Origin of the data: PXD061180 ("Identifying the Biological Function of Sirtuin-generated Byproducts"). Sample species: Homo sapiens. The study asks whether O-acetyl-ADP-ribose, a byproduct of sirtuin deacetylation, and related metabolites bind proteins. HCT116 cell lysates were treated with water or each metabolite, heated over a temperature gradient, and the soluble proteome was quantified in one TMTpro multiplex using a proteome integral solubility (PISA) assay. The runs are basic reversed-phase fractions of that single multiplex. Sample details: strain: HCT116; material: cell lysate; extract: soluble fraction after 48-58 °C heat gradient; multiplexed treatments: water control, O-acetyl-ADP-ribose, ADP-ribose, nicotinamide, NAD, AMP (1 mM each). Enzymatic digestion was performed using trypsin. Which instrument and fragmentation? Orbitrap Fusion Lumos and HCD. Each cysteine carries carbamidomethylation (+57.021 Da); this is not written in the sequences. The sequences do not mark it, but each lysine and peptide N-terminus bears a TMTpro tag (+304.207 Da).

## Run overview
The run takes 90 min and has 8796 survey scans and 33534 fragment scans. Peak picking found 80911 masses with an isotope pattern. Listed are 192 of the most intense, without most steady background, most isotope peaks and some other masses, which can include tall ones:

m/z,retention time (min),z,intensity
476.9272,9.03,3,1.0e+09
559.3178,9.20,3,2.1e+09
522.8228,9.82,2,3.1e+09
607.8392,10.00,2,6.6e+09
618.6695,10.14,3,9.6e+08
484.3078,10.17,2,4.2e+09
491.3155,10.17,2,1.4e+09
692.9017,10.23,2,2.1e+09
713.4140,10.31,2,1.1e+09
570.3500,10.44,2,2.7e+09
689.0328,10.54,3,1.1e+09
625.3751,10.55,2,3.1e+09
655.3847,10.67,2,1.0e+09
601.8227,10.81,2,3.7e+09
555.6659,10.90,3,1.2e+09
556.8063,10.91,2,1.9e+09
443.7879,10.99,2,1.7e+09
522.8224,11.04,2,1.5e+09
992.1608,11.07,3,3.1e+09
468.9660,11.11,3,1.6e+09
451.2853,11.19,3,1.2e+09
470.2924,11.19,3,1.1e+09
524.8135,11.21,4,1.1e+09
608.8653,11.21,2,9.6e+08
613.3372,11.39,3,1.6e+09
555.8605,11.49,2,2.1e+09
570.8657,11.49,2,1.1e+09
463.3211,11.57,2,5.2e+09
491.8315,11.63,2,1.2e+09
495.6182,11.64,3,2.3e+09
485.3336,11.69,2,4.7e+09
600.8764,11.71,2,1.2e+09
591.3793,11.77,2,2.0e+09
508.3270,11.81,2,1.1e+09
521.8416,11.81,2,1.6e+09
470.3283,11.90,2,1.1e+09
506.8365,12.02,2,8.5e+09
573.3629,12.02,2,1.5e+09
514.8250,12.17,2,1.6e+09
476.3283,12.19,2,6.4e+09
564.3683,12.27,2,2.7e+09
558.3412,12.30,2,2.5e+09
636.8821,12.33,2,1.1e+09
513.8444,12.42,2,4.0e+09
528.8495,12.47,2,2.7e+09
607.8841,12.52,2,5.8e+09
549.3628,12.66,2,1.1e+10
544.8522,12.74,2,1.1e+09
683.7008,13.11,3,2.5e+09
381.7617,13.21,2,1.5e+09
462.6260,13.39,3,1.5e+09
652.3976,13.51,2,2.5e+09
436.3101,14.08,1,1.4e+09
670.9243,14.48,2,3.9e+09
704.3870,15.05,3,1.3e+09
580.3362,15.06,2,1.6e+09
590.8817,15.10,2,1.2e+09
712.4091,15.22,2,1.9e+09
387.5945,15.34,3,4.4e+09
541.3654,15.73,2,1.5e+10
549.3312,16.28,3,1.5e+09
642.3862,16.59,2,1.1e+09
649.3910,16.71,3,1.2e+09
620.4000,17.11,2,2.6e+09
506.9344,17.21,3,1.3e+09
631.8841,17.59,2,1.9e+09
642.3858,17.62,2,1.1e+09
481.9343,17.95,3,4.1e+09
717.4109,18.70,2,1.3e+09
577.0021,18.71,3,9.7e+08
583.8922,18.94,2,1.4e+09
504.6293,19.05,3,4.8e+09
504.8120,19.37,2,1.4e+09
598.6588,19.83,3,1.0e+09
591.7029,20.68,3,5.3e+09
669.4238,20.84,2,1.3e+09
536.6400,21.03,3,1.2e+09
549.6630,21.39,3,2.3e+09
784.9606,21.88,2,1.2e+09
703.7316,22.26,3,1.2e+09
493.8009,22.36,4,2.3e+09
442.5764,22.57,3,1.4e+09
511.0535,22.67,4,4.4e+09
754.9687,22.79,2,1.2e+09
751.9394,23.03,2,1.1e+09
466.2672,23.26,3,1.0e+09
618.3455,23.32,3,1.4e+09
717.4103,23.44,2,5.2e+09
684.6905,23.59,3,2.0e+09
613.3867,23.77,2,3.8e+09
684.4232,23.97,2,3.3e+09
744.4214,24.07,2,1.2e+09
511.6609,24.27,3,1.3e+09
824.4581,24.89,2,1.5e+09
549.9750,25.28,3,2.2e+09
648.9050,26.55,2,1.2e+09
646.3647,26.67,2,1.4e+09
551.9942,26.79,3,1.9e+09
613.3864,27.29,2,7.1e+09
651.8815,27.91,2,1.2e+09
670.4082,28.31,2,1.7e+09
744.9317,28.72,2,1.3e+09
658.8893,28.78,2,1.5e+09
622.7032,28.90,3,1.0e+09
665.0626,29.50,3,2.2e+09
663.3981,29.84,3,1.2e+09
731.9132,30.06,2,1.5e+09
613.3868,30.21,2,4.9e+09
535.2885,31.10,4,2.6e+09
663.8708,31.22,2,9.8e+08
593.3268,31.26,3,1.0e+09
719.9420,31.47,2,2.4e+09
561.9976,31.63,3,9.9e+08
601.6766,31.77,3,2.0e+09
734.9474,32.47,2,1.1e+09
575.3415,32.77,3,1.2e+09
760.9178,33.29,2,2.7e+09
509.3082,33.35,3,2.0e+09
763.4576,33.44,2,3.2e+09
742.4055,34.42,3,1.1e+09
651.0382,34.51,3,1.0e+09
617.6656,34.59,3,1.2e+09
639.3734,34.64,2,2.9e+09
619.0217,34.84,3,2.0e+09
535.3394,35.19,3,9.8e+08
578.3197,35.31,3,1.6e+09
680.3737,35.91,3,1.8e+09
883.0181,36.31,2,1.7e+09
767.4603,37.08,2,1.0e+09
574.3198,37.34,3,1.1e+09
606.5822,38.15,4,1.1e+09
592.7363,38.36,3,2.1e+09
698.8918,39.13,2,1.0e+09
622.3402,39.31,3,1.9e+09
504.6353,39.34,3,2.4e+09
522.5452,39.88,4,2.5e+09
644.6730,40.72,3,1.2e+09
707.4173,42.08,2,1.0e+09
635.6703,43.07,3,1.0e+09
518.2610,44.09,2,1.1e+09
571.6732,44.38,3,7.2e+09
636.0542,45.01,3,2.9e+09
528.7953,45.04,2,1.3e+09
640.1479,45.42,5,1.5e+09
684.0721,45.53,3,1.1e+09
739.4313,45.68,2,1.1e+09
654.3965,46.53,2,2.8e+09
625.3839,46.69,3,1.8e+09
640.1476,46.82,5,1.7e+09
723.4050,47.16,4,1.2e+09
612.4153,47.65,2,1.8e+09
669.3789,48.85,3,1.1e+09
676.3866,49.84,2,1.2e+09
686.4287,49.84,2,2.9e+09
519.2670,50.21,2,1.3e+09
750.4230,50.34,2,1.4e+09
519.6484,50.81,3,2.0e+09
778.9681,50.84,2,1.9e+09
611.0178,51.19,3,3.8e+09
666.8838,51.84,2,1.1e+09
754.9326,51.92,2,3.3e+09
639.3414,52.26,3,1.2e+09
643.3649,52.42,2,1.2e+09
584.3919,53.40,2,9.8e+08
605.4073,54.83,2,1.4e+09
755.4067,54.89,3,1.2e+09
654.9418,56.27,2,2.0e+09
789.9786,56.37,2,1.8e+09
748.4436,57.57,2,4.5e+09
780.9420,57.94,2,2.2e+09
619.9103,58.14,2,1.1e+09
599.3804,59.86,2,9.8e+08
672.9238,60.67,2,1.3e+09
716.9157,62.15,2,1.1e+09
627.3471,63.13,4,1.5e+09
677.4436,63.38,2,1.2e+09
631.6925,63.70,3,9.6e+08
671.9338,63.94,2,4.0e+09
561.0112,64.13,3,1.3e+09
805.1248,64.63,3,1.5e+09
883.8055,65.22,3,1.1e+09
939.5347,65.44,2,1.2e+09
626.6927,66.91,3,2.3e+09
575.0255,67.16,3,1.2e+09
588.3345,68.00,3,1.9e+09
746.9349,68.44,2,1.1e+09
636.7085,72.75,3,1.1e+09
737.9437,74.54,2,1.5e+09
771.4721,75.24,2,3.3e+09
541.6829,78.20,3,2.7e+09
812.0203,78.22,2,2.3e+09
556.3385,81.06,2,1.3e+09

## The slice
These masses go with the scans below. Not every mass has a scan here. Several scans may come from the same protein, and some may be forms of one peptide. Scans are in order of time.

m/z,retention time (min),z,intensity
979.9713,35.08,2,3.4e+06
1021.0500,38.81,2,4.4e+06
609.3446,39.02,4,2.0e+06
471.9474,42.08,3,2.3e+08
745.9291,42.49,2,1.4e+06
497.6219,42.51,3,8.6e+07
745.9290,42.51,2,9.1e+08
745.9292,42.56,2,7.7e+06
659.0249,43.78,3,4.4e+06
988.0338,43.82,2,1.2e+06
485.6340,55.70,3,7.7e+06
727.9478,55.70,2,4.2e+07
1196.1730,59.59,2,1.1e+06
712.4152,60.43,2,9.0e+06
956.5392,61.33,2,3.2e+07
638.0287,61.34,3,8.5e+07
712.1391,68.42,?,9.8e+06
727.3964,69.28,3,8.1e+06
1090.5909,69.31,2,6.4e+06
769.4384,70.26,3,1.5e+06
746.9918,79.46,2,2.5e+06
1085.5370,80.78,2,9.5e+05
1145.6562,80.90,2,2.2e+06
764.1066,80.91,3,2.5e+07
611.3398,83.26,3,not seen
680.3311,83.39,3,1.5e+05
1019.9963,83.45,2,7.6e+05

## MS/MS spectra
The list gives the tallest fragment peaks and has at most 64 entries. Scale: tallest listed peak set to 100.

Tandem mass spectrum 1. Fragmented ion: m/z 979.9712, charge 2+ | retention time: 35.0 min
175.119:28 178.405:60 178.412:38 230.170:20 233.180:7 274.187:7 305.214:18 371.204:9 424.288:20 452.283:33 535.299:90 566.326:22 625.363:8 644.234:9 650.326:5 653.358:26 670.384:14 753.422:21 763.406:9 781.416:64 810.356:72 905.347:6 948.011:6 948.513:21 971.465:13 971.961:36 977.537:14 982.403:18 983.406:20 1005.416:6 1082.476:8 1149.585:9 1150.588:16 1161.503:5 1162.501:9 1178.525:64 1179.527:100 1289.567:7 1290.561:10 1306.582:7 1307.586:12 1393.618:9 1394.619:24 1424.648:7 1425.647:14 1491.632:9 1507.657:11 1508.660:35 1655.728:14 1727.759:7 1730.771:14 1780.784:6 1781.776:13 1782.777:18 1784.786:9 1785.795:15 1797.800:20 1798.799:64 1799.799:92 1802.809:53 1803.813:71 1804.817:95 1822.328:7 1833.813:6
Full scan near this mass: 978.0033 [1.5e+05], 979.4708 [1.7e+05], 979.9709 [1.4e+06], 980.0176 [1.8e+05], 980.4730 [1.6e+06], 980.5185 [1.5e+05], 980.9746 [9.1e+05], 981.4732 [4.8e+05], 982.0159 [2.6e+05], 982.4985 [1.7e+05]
Assignments:
175.119: y1
274.187: y2
535.299: y4
650.326: y5
810.356: y6
982.403: y8
1178.525: y10
1306.582: y11
1393.618: y12
1507.657: y13
452.283: b1
566.326: b2
653.358: b3
781.416: b4
977.537: b6
1149.585: b8
1424.648: b10
371.204: y3-NH3
1161.503: y10-NH3
1289.567: y11-NH3
763.406: b4-H2O
424.288: a1
625.363: a3
753.422: a4
971.465: precursor-NH3 2+
644.234: int(PVGDCD)
305.214: intact tag
983.406: y8 13C
1290.561: y11-NH3 13C
Peptide call: FNSQPVGDCDFNVR
P(correct): 0.99
Source protein: mRNA-capping enzyme (RNGTT, O60942)

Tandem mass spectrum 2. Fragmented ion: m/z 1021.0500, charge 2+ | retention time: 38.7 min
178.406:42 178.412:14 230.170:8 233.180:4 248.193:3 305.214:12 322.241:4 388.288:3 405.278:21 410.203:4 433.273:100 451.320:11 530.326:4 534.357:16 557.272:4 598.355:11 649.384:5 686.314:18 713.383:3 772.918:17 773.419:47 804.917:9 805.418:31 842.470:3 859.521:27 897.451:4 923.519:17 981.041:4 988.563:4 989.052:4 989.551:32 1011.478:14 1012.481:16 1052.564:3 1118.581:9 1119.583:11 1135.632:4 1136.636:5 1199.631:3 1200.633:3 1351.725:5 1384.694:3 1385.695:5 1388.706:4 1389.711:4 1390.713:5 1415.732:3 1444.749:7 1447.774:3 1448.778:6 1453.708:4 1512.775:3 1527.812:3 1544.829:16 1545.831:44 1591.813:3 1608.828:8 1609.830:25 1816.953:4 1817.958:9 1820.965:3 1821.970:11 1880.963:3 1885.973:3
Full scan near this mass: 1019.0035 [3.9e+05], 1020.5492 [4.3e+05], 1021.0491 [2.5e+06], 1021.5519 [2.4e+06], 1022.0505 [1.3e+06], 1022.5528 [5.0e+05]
Assignments:
451.320: y1
598.355: y2
713.383: y3
923.519: y5
1052.564: y6
1199.631: y7
1608.828: y11
804.917: y11 2+
433.273: b1
530.326: b2
842.470: b5
1118.581: b7
534.357: y2-CH4SO
649.384: y3-CH4SO
859.521: y5-CH4SO
988.563: y6-CH4SO
1135.632: y7-CH4SO
1447.774: y10-CH4SO
1544.829: y11-CH4SO
1591.813: y11-NH3
772.918: y11-CH4SO 2+
405.278: a1
989.052: precursor-CH4SO 2+
410.203: int(PPSQ)
557.272: int(PPSQF)
686.314: int(PPSQFE)
305.214: intact tag
1119.583: b7 13C
1136.636: y7-CH4SO 13C
1200.633: y7 13C
Peptide call: QPPSQFEPLDM[+15.9949]K
P(correct): 0.99
Source protein: DNA replication licensing factor MCM7 (MCM7, P33993)

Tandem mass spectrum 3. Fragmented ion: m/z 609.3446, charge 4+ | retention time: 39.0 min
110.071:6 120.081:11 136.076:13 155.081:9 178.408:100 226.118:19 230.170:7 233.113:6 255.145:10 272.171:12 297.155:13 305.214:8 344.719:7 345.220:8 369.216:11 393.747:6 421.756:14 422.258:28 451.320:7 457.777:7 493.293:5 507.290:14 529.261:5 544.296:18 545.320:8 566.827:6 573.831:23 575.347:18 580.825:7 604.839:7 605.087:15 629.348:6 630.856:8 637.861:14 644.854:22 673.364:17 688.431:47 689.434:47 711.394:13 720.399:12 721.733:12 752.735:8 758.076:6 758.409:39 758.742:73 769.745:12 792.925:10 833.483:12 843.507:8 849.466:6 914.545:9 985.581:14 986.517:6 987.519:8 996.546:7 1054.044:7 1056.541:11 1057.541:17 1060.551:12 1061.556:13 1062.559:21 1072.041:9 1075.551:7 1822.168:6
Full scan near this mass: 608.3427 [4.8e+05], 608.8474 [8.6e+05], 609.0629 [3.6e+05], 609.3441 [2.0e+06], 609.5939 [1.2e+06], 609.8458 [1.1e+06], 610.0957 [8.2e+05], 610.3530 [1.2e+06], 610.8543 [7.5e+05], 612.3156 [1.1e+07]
Assignments:
272.171: y2
545.320: y7 2+
573.831: y8 2+
637.861: y9 2+
711.394: y10 2+
792.925: y11 2+
849.466: y12 2+
987.519: y14 2+
369.216: b3 2+
507.290: b5 2+
580.825: b6 2+
644.854: b7 2+
673.364: b8 2+
721.733: b13 3+
255.145: y2-NH3
629.348: y9-NH3 2+
720.399: b3-NH3
833.483: b4-NH3
996.546: b5-NH3
604.839: precursor-H2O 4+
605.087: precursor-NH3 4+
120.081: immonium F
136.076: immonium Y
305.214: intact tag
Peptide call: RFELYFQGPSSNKPR
P(correct): 0.99
Source protein: DNA replication licensing factor MCM7 (MCM7, P33993)

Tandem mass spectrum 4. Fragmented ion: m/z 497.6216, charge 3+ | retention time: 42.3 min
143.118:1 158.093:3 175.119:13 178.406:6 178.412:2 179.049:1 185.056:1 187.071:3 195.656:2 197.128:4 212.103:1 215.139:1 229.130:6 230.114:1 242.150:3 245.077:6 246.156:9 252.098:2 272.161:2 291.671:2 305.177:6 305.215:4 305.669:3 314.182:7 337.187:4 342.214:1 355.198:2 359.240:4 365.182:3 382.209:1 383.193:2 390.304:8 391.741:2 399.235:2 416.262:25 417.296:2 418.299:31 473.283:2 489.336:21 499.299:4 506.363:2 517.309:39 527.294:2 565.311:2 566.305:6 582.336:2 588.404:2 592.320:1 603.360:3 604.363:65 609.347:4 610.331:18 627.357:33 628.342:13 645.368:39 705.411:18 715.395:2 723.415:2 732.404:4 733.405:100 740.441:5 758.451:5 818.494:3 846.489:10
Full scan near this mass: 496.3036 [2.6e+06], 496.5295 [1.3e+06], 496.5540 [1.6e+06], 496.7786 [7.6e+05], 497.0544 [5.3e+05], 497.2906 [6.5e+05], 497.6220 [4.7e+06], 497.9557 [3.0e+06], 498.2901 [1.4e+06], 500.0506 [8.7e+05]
Assignments:
175.119: y1
246.156: y2
359.240: y3
416.262: y4
517.309: y5
645.368: y6
758.451: y7
418.299: b1
489.336: b2
604.363: b3
733.405: b4
846.489: b5
158.093: y1-NH3
229.130: y2-NH3
342.214: y3-NH3
399.235: y4-NH3
499.299: y5-H2O
627.357: y6-H2O
628.342: y6-NH3
314.182: y6-H2O 2+
740.441: y7-H2O
715.395: b4-H2O
390.304: a1
705.411: a4
818.494: a5
187.071: int(AD)
212.103: int(QT-H2O)
230.114: int(QT)
242.150: int(IQ)
245.077: int(DE)
272.161: int(TGL)
305.215: intact tag
Peptide call: IADEIQTGLAR
P(correct): 0.99
Source protein: Ornithine aminotransferase, mitochondrial (OAT, P04181)

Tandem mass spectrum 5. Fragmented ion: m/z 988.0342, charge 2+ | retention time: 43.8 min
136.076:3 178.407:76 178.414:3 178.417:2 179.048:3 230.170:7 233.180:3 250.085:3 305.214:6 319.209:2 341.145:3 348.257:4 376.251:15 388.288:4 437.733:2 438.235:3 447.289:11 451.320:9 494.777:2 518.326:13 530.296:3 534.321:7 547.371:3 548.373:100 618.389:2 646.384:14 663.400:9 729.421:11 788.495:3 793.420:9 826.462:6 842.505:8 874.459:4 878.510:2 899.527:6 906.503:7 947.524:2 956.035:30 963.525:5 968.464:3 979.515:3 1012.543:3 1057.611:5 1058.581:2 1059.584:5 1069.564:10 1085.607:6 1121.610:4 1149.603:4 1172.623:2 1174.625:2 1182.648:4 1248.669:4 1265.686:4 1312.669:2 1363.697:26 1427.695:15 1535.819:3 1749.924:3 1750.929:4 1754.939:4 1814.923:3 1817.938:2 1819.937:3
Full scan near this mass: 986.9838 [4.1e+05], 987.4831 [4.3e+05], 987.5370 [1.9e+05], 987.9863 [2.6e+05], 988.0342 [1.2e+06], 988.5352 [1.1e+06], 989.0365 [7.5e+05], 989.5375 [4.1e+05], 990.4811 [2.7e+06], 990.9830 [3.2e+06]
Assignments:
451.320: y1
548.373: y2
663.400: y3
826.462: y4
1012.543: y5
1069.564: y6
1182.648: y7
376.251: b1
447.289: b2
518.326: b3
646.384: b4
793.420: b5
906.503: b6
963.525: b7
1149.603: b8
1312.669: b9
1427.695: b10
1265.686: y8-CH4SO
1535.819: y11-CH4SO
729.421: b5-CH4SO
842.505: b6-CH4SO
899.527: b7-CH4SO
1085.607: b8-CH4SO
1248.669: b9-CH4SO
1363.697: b10-CH4SO
348.257: a1
618.389: a4
878.510: a6
1121.610: a8
956.035: precursor-CH4SO 2+
979.515: precursor-NH3 2+
136.076: immonium Y
305.214: intact tag
Peptide call: AAAQM[+15.9949]IGWYDPK
P(correct): 0.99
Source protein: Arginine--tRNA ligase, cytoplasmic (RARS1, P54136)

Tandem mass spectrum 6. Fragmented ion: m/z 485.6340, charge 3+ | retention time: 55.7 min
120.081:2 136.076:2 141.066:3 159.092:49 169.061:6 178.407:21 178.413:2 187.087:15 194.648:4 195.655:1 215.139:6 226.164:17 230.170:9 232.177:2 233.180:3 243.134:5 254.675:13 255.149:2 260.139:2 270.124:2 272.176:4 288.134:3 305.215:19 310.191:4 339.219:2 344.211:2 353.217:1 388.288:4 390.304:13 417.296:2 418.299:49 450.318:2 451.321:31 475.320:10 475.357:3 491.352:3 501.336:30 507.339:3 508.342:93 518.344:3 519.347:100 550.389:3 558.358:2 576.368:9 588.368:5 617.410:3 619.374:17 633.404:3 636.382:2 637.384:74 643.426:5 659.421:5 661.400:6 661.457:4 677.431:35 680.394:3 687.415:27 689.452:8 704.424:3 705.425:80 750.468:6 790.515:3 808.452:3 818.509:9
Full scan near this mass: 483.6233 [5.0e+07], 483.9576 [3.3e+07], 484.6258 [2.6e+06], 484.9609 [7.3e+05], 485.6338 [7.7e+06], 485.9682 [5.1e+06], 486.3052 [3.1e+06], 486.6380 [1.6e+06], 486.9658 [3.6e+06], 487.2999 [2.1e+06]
Assignments:
451.321: y1
226.164: y1 2+
508.342: y2
254.675: y2 2+
637.384: y3
750.468: y4
418.299: b1
519.347: b2
705.425: b3
818.509: b4
619.374: y3-H2O
310.191: y3-H2O 2+
501.336: b2-H2O
687.415: b3-H2O
390.304: a1
491.352: a2
677.431: a3
790.515: a4
215.139: int(IE-CO)
243.134: int(IE)
260.139: int(TW-CO)
270.124: int(TW-H2O)
288.134: int(TW)
159.092: immonium W
305.215: intact tag
Peptide call: ITWIEGK
P(correct): 0.98
Source protein: Egl nine homolog 1 (EGLN1, Q9GZT9)

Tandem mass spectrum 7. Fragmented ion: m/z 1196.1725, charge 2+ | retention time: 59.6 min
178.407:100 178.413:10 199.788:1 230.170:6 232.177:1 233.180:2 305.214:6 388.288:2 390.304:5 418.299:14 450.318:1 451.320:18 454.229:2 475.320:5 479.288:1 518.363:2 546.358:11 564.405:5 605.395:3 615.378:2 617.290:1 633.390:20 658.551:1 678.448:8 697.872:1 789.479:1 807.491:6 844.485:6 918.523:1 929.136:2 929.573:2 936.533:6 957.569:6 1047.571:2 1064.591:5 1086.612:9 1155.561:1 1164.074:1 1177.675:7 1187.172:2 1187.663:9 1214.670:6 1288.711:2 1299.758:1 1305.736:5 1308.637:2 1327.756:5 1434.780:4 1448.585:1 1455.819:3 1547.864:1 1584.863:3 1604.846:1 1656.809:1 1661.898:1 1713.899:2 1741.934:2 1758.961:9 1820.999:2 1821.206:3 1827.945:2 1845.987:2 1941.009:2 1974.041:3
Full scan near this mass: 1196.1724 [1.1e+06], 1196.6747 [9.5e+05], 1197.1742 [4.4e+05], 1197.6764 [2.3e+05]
Assignments:
451.320: y1
564.405: y2
678.448: y3
807.491: y4
936.533: y5
1064.591: y6
1177.675: y7
1305.736: y8
1434.780: y9
1547.864: y10
1661.898: y11
1758.961: y12
1845.987: y13
1974.041: y15
418.299: b1
475.320: b2
546.358: b3
633.390: b4
844.485: b6
957.569: b7
1086.612: b8
1214.670: b9
1327.756: b10
1455.819: b11
1584.863: b12
1713.899: b13
1827.945: b14
789.479: y4-H2O
918.523: y5-H2O
1047.571: y6-NH3
1288.711: y8-NH3
1741.934: y12-NH3
615.378: b4-H2O
390.304: a1
518.363: a3
605.395: a4
929.573: a7
1299.758: a10
1187.172: precursor-H2O 2+
1187.663: precursor-NH3 2+
454.229: int(PNLE)
305.214: intact tag
Peptide call: LGASPNLEQLQEENLK
P(correct): 0.99
Source protein: Arginine--tRNA ligase, cytoplasmic (RARS1, P54136)

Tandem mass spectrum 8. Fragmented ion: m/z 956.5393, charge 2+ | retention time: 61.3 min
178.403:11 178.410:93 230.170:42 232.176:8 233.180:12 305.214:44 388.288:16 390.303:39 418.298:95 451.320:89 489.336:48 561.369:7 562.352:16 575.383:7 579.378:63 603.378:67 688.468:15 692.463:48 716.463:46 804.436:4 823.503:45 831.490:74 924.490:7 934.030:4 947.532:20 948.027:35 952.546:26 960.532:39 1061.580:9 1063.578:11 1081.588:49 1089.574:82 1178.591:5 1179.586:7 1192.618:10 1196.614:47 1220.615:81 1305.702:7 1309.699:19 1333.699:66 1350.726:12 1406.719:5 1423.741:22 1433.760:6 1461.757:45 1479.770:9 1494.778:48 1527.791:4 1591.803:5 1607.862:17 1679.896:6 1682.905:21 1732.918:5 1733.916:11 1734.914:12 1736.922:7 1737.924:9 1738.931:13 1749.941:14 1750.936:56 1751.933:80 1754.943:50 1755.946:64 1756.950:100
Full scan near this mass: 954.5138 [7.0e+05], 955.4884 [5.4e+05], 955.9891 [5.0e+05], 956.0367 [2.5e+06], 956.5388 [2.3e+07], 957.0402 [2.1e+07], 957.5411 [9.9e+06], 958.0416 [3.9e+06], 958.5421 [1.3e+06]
Assignments:
451.320: y1
579.378: y2
692.463: y3
823.503: y4
952.546: y5
1081.588: y6
1196.614: y7
1309.699: y8
1423.741: y9
1494.778: y10
418.298: b1
489.336: b2
603.378: b3
716.463: b4
831.490: b5
960.532: b6
1089.574: b7
1220.615: b8
1333.699: b9
1461.757: b10
561.369: y2-H2O
562.352: y2-NH3
1063.578: y6-H2O
1179.586: y7-NH3
1406.719: y9-NH3
390.303: a1
575.383: a3
688.468: a4
1061.580: a7
1192.618: a8
1305.702: a9
1433.760: a10
947.532: precursor-H2O 2+
948.027: precursor-NH3 2+
305.214: intact tag
Peptide call: LANIDEEMLQK
P(correct): 0.99
Source protein: Arginine--tRNA ligase, cytoplasmic (RARS1, P54136)

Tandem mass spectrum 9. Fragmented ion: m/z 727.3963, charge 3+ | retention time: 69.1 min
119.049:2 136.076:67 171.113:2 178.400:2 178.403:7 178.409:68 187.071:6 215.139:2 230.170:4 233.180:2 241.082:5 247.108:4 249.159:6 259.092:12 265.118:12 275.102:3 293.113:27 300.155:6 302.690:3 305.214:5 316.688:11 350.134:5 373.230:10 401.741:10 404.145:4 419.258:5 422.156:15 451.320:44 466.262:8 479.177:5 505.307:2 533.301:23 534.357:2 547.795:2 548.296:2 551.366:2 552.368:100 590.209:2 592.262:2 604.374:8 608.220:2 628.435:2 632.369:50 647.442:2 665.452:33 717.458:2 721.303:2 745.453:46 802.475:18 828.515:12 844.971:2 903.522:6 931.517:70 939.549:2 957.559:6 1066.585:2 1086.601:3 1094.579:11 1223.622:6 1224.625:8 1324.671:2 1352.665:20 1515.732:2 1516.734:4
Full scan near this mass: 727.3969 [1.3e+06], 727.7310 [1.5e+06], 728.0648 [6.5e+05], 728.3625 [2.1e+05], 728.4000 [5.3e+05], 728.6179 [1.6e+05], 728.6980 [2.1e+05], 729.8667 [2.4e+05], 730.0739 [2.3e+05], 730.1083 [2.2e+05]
Assignments:
451.320: y1
552.368: y2
665.452: y3
828.515: y4
957.559: y5
1086.601: y6
419.258: b1
533.301: b2
632.369: b3
745.453: b4
802.475: b5
931.517: b6
1094.579: b7
1223.622: b8
1352.665: b9
1515.732: b10
534.357: y2-H2O
647.442: y3-H2O
939.549: y5-H2O
505.307: a2
604.374: a3
717.458: a4
903.522: a6
1066.585: a7
1324.671: a9
171.113: int(LG)
187.071: int(GE)
215.139: int(IT)
241.082: int(EE-H2O)
259.092: int(EE)
265.118: int(EY-CO)
275.102: int(EY-H2O)
293.113: int(EY)
300.155: int(LGE)
350.134: int(GEY)
404.145: int(EYE-H2O)
422.156: int(EYE)
479.177: int(GEYE)
136.076: immonium Y
305.214: intact tag
1224.625: b8 13C
1516.734: b10 13C
Peptide call: NNVLGEYEEYITK
P(correct): 0.99
Source protein: Ornithine aminotransferase, mitochondrial (OAT, P04181)

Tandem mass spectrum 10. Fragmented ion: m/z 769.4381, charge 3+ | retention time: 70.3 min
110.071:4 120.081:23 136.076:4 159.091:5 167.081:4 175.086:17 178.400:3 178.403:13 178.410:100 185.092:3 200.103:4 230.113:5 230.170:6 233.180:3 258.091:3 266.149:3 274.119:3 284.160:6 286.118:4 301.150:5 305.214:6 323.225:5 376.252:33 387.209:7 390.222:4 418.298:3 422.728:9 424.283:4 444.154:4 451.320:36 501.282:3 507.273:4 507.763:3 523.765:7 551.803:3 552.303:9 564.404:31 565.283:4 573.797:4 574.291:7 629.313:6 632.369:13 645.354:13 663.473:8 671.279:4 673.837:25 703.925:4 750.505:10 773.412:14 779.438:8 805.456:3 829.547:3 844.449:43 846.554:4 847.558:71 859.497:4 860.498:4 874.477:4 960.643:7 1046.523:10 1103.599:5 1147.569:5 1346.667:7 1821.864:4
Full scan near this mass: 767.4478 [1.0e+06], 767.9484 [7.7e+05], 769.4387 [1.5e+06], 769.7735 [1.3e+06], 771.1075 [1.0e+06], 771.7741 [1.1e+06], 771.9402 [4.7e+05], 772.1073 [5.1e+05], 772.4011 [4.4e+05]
Assignments:
451.320: y1
564.404: y2
663.473: y3
750.505: y4
847.558: y5
424.283: y5 2+
960.643: y6
376.252: b1
645.354: b4
773.412: b5
844.449: b6
1046.523: b7
1147.569: b8
1346.667: b10
829.547: y5-H2O
167.081: int(PS-H2O)
185.092: int(PS)
200.103: int(QA)
230.113: int(TQ)
266.149: int(PSV-H2O)
274.119: int(AW[+15.9949])
284.160: int(PSV)
301.150: int(TQA)
671.279: int(PGDQAW[+15.9949])
159.091: immonium W
305.214: intact tag
Peptide call: APGDQAW[+15.9949]TQALPSVIK
P(correct): 0.90
Source protein: D-glutamate cyclase, mitochondrial (DGLUCY, Q7Z3D6)

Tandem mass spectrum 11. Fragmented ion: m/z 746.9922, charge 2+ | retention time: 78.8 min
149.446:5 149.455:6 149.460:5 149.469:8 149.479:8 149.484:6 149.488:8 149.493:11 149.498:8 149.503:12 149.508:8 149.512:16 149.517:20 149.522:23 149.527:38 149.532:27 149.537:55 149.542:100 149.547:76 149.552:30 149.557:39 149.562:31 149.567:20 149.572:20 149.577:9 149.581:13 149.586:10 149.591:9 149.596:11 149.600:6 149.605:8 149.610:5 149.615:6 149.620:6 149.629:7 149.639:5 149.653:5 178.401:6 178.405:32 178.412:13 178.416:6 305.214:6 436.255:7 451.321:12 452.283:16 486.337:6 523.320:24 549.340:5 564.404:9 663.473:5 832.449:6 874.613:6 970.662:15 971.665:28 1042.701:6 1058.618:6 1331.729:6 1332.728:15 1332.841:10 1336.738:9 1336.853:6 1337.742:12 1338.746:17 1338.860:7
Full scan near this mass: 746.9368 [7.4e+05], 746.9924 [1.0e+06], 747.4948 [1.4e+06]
Assignments:
451.321: y1
564.404: y2
663.473: y3
970.662: y6
452.283: b1
523.320: b2
305.214: intact tag
Peptide call: FAPPLVIK
P(correct): 0.90
Source protein: Ornithine aminotransferase, mitochondrial (OAT, P04181)

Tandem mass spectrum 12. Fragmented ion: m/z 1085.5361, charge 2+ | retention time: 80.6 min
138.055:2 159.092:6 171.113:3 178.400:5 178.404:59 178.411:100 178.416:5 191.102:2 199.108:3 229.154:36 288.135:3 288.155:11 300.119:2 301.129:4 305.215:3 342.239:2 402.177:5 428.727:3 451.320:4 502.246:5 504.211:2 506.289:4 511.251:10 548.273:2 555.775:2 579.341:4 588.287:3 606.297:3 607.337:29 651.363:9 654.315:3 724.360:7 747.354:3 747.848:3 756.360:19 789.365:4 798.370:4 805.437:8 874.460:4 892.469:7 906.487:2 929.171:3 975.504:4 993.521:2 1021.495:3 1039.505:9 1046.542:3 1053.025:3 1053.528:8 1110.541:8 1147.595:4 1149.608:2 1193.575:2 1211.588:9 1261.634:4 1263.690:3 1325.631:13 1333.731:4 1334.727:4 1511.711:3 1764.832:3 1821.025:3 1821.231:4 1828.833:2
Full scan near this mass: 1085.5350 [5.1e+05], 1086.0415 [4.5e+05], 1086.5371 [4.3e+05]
Assignments:
229.154: y2
342.239: y3
506.289: b3
607.337: b4
805.437: b6
892.469: b7
1039.505: b8
1110.541: b9
1211.588: b10
1325.631: b11
1511.711: b12
1828.833: b15
874.460: b7-H2O
975.504: b8-CH4SO
1021.495: b8-H2O
1046.542: b9-CH4SO
1147.595: b10-CH4SO
1193.575: b10-H2O
1261.634: b11-CH4SO
1764.832: b15-CH4SO
579.341: a4
402.177: int(TNW)
504.211: int(WTSE)
159.092: immonium W
305.215: intact tag
Peptide call: SGGTPTSM[+15.9949]ATNWTSEIPL
P(correct): 0.99
Source protein: Isoform 2 of G patch domain-containing protein 2 (GPATCH2, Q9NW75-2)

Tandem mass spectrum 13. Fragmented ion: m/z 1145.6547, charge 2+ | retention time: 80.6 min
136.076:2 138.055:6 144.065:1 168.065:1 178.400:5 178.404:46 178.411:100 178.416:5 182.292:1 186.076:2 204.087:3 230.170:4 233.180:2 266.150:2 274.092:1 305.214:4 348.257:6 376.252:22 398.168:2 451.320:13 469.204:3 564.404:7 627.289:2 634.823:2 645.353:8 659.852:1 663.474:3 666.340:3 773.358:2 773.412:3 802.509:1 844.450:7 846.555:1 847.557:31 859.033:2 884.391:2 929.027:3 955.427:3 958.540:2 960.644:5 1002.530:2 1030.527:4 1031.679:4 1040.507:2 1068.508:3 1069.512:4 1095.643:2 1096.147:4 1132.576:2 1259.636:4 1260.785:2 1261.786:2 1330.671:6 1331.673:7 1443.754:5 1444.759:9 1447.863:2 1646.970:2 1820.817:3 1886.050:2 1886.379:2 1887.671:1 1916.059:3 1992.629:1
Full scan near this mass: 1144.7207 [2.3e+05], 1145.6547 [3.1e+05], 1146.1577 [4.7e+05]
Compared with scan 10, this peptide measures about 16.00 Da lighter. Recurring here: scan 10's b4, b5, b6, y1, y2, y3, y5 and y6. Shifted by that mass: that scan's b7 to 1030.527, b10 to 1330.671.
Assignments:
451.320: y1
564.404: y2
663.474: y3
847.557: y5
960.644: y6
1031.679: y7
1260.785: y9
376.252: b1
645.353: b4
773.412: b5
844.450: b6
1030.527: b7
1259.636: b9
1330.671: b10
1443.754: b11
348.257: a1
1002.530: a7
398.168: int(PGDQ)
469.204: int(PGDQA)
305.214: intact tag
1261.786: y9 13C
1331.673: b10 13C
Peptide call: APGDQAWTQALPSVIK
P(correct): 0.99
Source protein: D-glutamate cyclase, mitochondrial (DGLUCY, Q7Z3D6)

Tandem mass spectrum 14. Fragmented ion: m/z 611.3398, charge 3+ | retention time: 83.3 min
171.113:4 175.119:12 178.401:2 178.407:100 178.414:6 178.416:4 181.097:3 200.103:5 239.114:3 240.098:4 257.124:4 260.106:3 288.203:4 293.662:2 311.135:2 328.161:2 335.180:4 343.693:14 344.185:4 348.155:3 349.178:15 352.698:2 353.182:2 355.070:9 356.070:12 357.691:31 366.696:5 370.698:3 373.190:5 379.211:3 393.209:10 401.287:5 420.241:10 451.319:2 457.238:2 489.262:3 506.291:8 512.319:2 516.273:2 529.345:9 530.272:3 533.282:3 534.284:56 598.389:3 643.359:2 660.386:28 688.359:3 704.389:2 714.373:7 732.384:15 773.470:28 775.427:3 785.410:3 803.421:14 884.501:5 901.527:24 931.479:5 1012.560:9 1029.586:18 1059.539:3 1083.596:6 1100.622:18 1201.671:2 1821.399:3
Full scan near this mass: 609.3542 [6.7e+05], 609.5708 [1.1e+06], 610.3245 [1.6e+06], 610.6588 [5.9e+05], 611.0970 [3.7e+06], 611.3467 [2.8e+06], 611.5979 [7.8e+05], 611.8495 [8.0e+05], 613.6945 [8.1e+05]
Assignments:
175.119: y1
288.203: y2
401.287: y3
529.345: y4
660.386: y5
773.470: y6
901.527: y7
1029.586: y8
1100.622: y9
1201.671: y10
420.241: b1
534.284: b2
732.384: b4
803.421: b5
931.479: b6
1059.539: b7
512.319: y4-NH3
643.359: y5-NH3
884.501: y7-NH3
1012.560: y8-NH3
1083.596: y9-NH3
516.273: b2-H2O
714.373: b4-H2O
785.410: b5-H2O
506.291: a2
704.389: a4
775.427: a5
200.103: int(AQ)
257.124: int(QQ)
260.106: int(MQ)
328.161: int(AQQ)
373.190: int(QIM)
Peptide call: DNPTAQQIMQLLR
P(correct): 0.99
Source protein: Golgin subfamily A member 2 (GOLGA2, Q08379)

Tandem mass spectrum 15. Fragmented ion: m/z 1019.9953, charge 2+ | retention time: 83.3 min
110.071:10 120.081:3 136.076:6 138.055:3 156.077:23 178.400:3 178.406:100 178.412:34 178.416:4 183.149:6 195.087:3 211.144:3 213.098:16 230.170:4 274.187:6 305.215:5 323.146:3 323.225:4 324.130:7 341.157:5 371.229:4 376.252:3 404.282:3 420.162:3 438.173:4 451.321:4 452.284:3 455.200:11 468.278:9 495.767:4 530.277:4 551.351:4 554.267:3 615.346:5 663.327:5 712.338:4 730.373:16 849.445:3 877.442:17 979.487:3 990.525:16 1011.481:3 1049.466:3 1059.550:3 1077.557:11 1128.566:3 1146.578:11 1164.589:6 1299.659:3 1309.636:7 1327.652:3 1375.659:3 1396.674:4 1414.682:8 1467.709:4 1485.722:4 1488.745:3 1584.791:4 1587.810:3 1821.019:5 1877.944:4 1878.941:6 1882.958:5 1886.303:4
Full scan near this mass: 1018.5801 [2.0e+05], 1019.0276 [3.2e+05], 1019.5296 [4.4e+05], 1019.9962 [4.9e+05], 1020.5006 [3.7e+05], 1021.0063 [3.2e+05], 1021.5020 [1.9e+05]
Assignments:
156.077: y1
213.098: y2
341.157: y3
455.200: y4
554.267: y5
712.338: y7
1049.466: y10
468.278: b1
615.346: b2
730.373: b3
877.442: b4
990.525: b5
1077.557: b6
1164.589: b7
1327.652: b8
1414.682: b9
1485.722: b10
1584.791: b11
195.087: y2-H2O
323.146: y3-H2O
324.130: y3-NH3
438.173: y4-NH3
1059.550: b6-H2O
1146.578: b7-H2O
1396.674: b9-H2O
1467.709: b10-H2O
849.445: a4
1299.659: a8
1011.481: precursor-NH3 2+
110.071: immonium H
120.081: immonium F
136.076: immonium Y
305.215: intact tag
Peptide call: YFDFLSSYSAVNQGH
P(correct): 0.99
Source protein: Ornithine aminotransferase, mitochondrial (OAT, P04181)

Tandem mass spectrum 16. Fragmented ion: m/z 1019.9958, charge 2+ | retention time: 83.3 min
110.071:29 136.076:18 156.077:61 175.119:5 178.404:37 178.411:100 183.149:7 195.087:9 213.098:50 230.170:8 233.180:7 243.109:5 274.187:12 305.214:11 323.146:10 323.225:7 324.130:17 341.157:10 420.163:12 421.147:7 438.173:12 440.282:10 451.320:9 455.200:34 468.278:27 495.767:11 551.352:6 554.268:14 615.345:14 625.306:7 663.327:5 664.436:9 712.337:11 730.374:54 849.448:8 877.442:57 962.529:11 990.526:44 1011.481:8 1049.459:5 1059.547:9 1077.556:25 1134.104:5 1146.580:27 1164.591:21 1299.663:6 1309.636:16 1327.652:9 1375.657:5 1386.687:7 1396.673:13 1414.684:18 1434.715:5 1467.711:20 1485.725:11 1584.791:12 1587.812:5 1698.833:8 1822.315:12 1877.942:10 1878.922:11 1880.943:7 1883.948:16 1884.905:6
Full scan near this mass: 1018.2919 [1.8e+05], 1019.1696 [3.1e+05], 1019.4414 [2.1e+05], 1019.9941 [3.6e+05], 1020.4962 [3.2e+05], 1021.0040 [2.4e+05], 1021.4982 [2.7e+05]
The same precursor as scan 15 and at about the same time. Shared peaks include scan 15's b11, y1, y2, y3, y4, y5, y7 and y10.
Assignments:
156.077: y1
213.098: y2
341.157: y3
455.200: y4
554.268: y5
625.306: y6
712.337: y7
1049.459: y10
468.278: b1
615.345: b2
730.374: b3
877.442: b4
990.526: b5
1077.556: b6
1164.591: b7
1327.652: b8
1414.684: b9
1485.725: b10
1584.791: b11
1698.833: b12
195.087: y2-H2O
323.146: y3-H2O
324.130: y3-NH3
438.173: y4-NH3
1059.547: b6-H2O
1146.580: b7-H2O
1396.673: b9-H2O
1467.711: b10-H2O
440.282: a1
849.448: a4
962.529: a5
1299.663: a8
1386.687: a9
1011.481: precursor-NH3 2+
243.109: int(NQ)
110.071: immonium H
136.076: immonium Y
305.214: intact tag
Peptide call: YFDFLSSYSAVNQGH
P(correct): 0.99
Source protein: Ornithine aminotransferase, mitochondrial (OAT, P04181)

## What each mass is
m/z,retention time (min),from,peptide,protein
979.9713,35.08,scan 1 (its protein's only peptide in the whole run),FNSQPVGDCDFNVR,RNGTT (rests on one peptide)
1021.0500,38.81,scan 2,QPPSQFEPLDM[+15.9949]K,MCM7
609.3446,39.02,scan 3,RFELYFQGPSSNKPR,MCM7
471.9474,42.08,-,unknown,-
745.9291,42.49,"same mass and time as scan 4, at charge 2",IADEIQTGLAR,OAT
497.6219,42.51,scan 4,IADEIQTGLAR,OAT
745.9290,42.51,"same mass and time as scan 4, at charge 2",IADEIQTGLAR,OAT
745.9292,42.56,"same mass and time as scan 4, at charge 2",IADEIQTGLAR,OAT
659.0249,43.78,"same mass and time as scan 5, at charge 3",AAAQM[+15.9949]IGWYDPK,RARS1
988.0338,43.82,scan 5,AAAQM[+15.9949]IGWYDPK,RARS1
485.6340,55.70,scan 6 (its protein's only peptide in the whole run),ITWIEGK,EGLN1 (rests on one peptide)
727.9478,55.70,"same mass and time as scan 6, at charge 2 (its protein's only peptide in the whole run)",ITWIEGK,EGLN1 (rests on one peptide)
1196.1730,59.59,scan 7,LGASPNLEQLQEENLK,RARS1
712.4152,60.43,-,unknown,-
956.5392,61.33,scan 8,LANIDEEMLQK,RARS1
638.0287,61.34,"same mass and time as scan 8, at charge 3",LANIDEEMLQK,RARS1
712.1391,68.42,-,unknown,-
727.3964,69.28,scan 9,NNVLGEYEEYITK,OAT
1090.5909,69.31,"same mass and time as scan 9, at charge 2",NNVLGEYEEYITK,OAT
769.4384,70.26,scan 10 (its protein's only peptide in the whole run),APGDQAW[+15.9949]TQALPSVIK,DGLUCY (rests on one peptide)
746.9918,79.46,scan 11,FAPPLVIK,OAT
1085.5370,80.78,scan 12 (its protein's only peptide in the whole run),SGGTPTSM[+15.9949]ATNWTSEIPL,GPATCH2 (rests on one peptide)
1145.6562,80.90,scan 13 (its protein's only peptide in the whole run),APGDQAWTQALPSVIK,DGLUCY (rests on one peptide)
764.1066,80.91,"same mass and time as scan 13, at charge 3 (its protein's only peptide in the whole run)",APGDQAWTQALPSVIK,DGLUCY (rests on one peptide)
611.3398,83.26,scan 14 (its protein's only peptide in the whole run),DNPTAQQIMQLLR,GOLGA2 (rests on one peptide)
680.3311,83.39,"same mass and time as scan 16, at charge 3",YFDFLSSYSAVNQGH,OAT
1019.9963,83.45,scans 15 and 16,YFDFLSSYSAVNQGH,OAT

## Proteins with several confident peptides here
- Scans 2 and 3: 2 peptides of DNA replication licensing factor MCM7 (MCM7, P33993). These scans cover residues 133-147 and 546-557 of its 719 residues.
- Scans 4, 9, 11, 15 and 16: 4 peptides of Ornithine aminotransferase, mitochondrial (OAT, P04181). These scans cover residues 78-92, 117-129, 261-271 and 414-421 of its 439 residues.
- Scans 5, 7 and 8: 3 peptides of Arginine--tRNA ligase, cytoplasmic (RARS1, P54136). These scans cover residues 35-50, 421-432 and 547-557 of its 660 residues.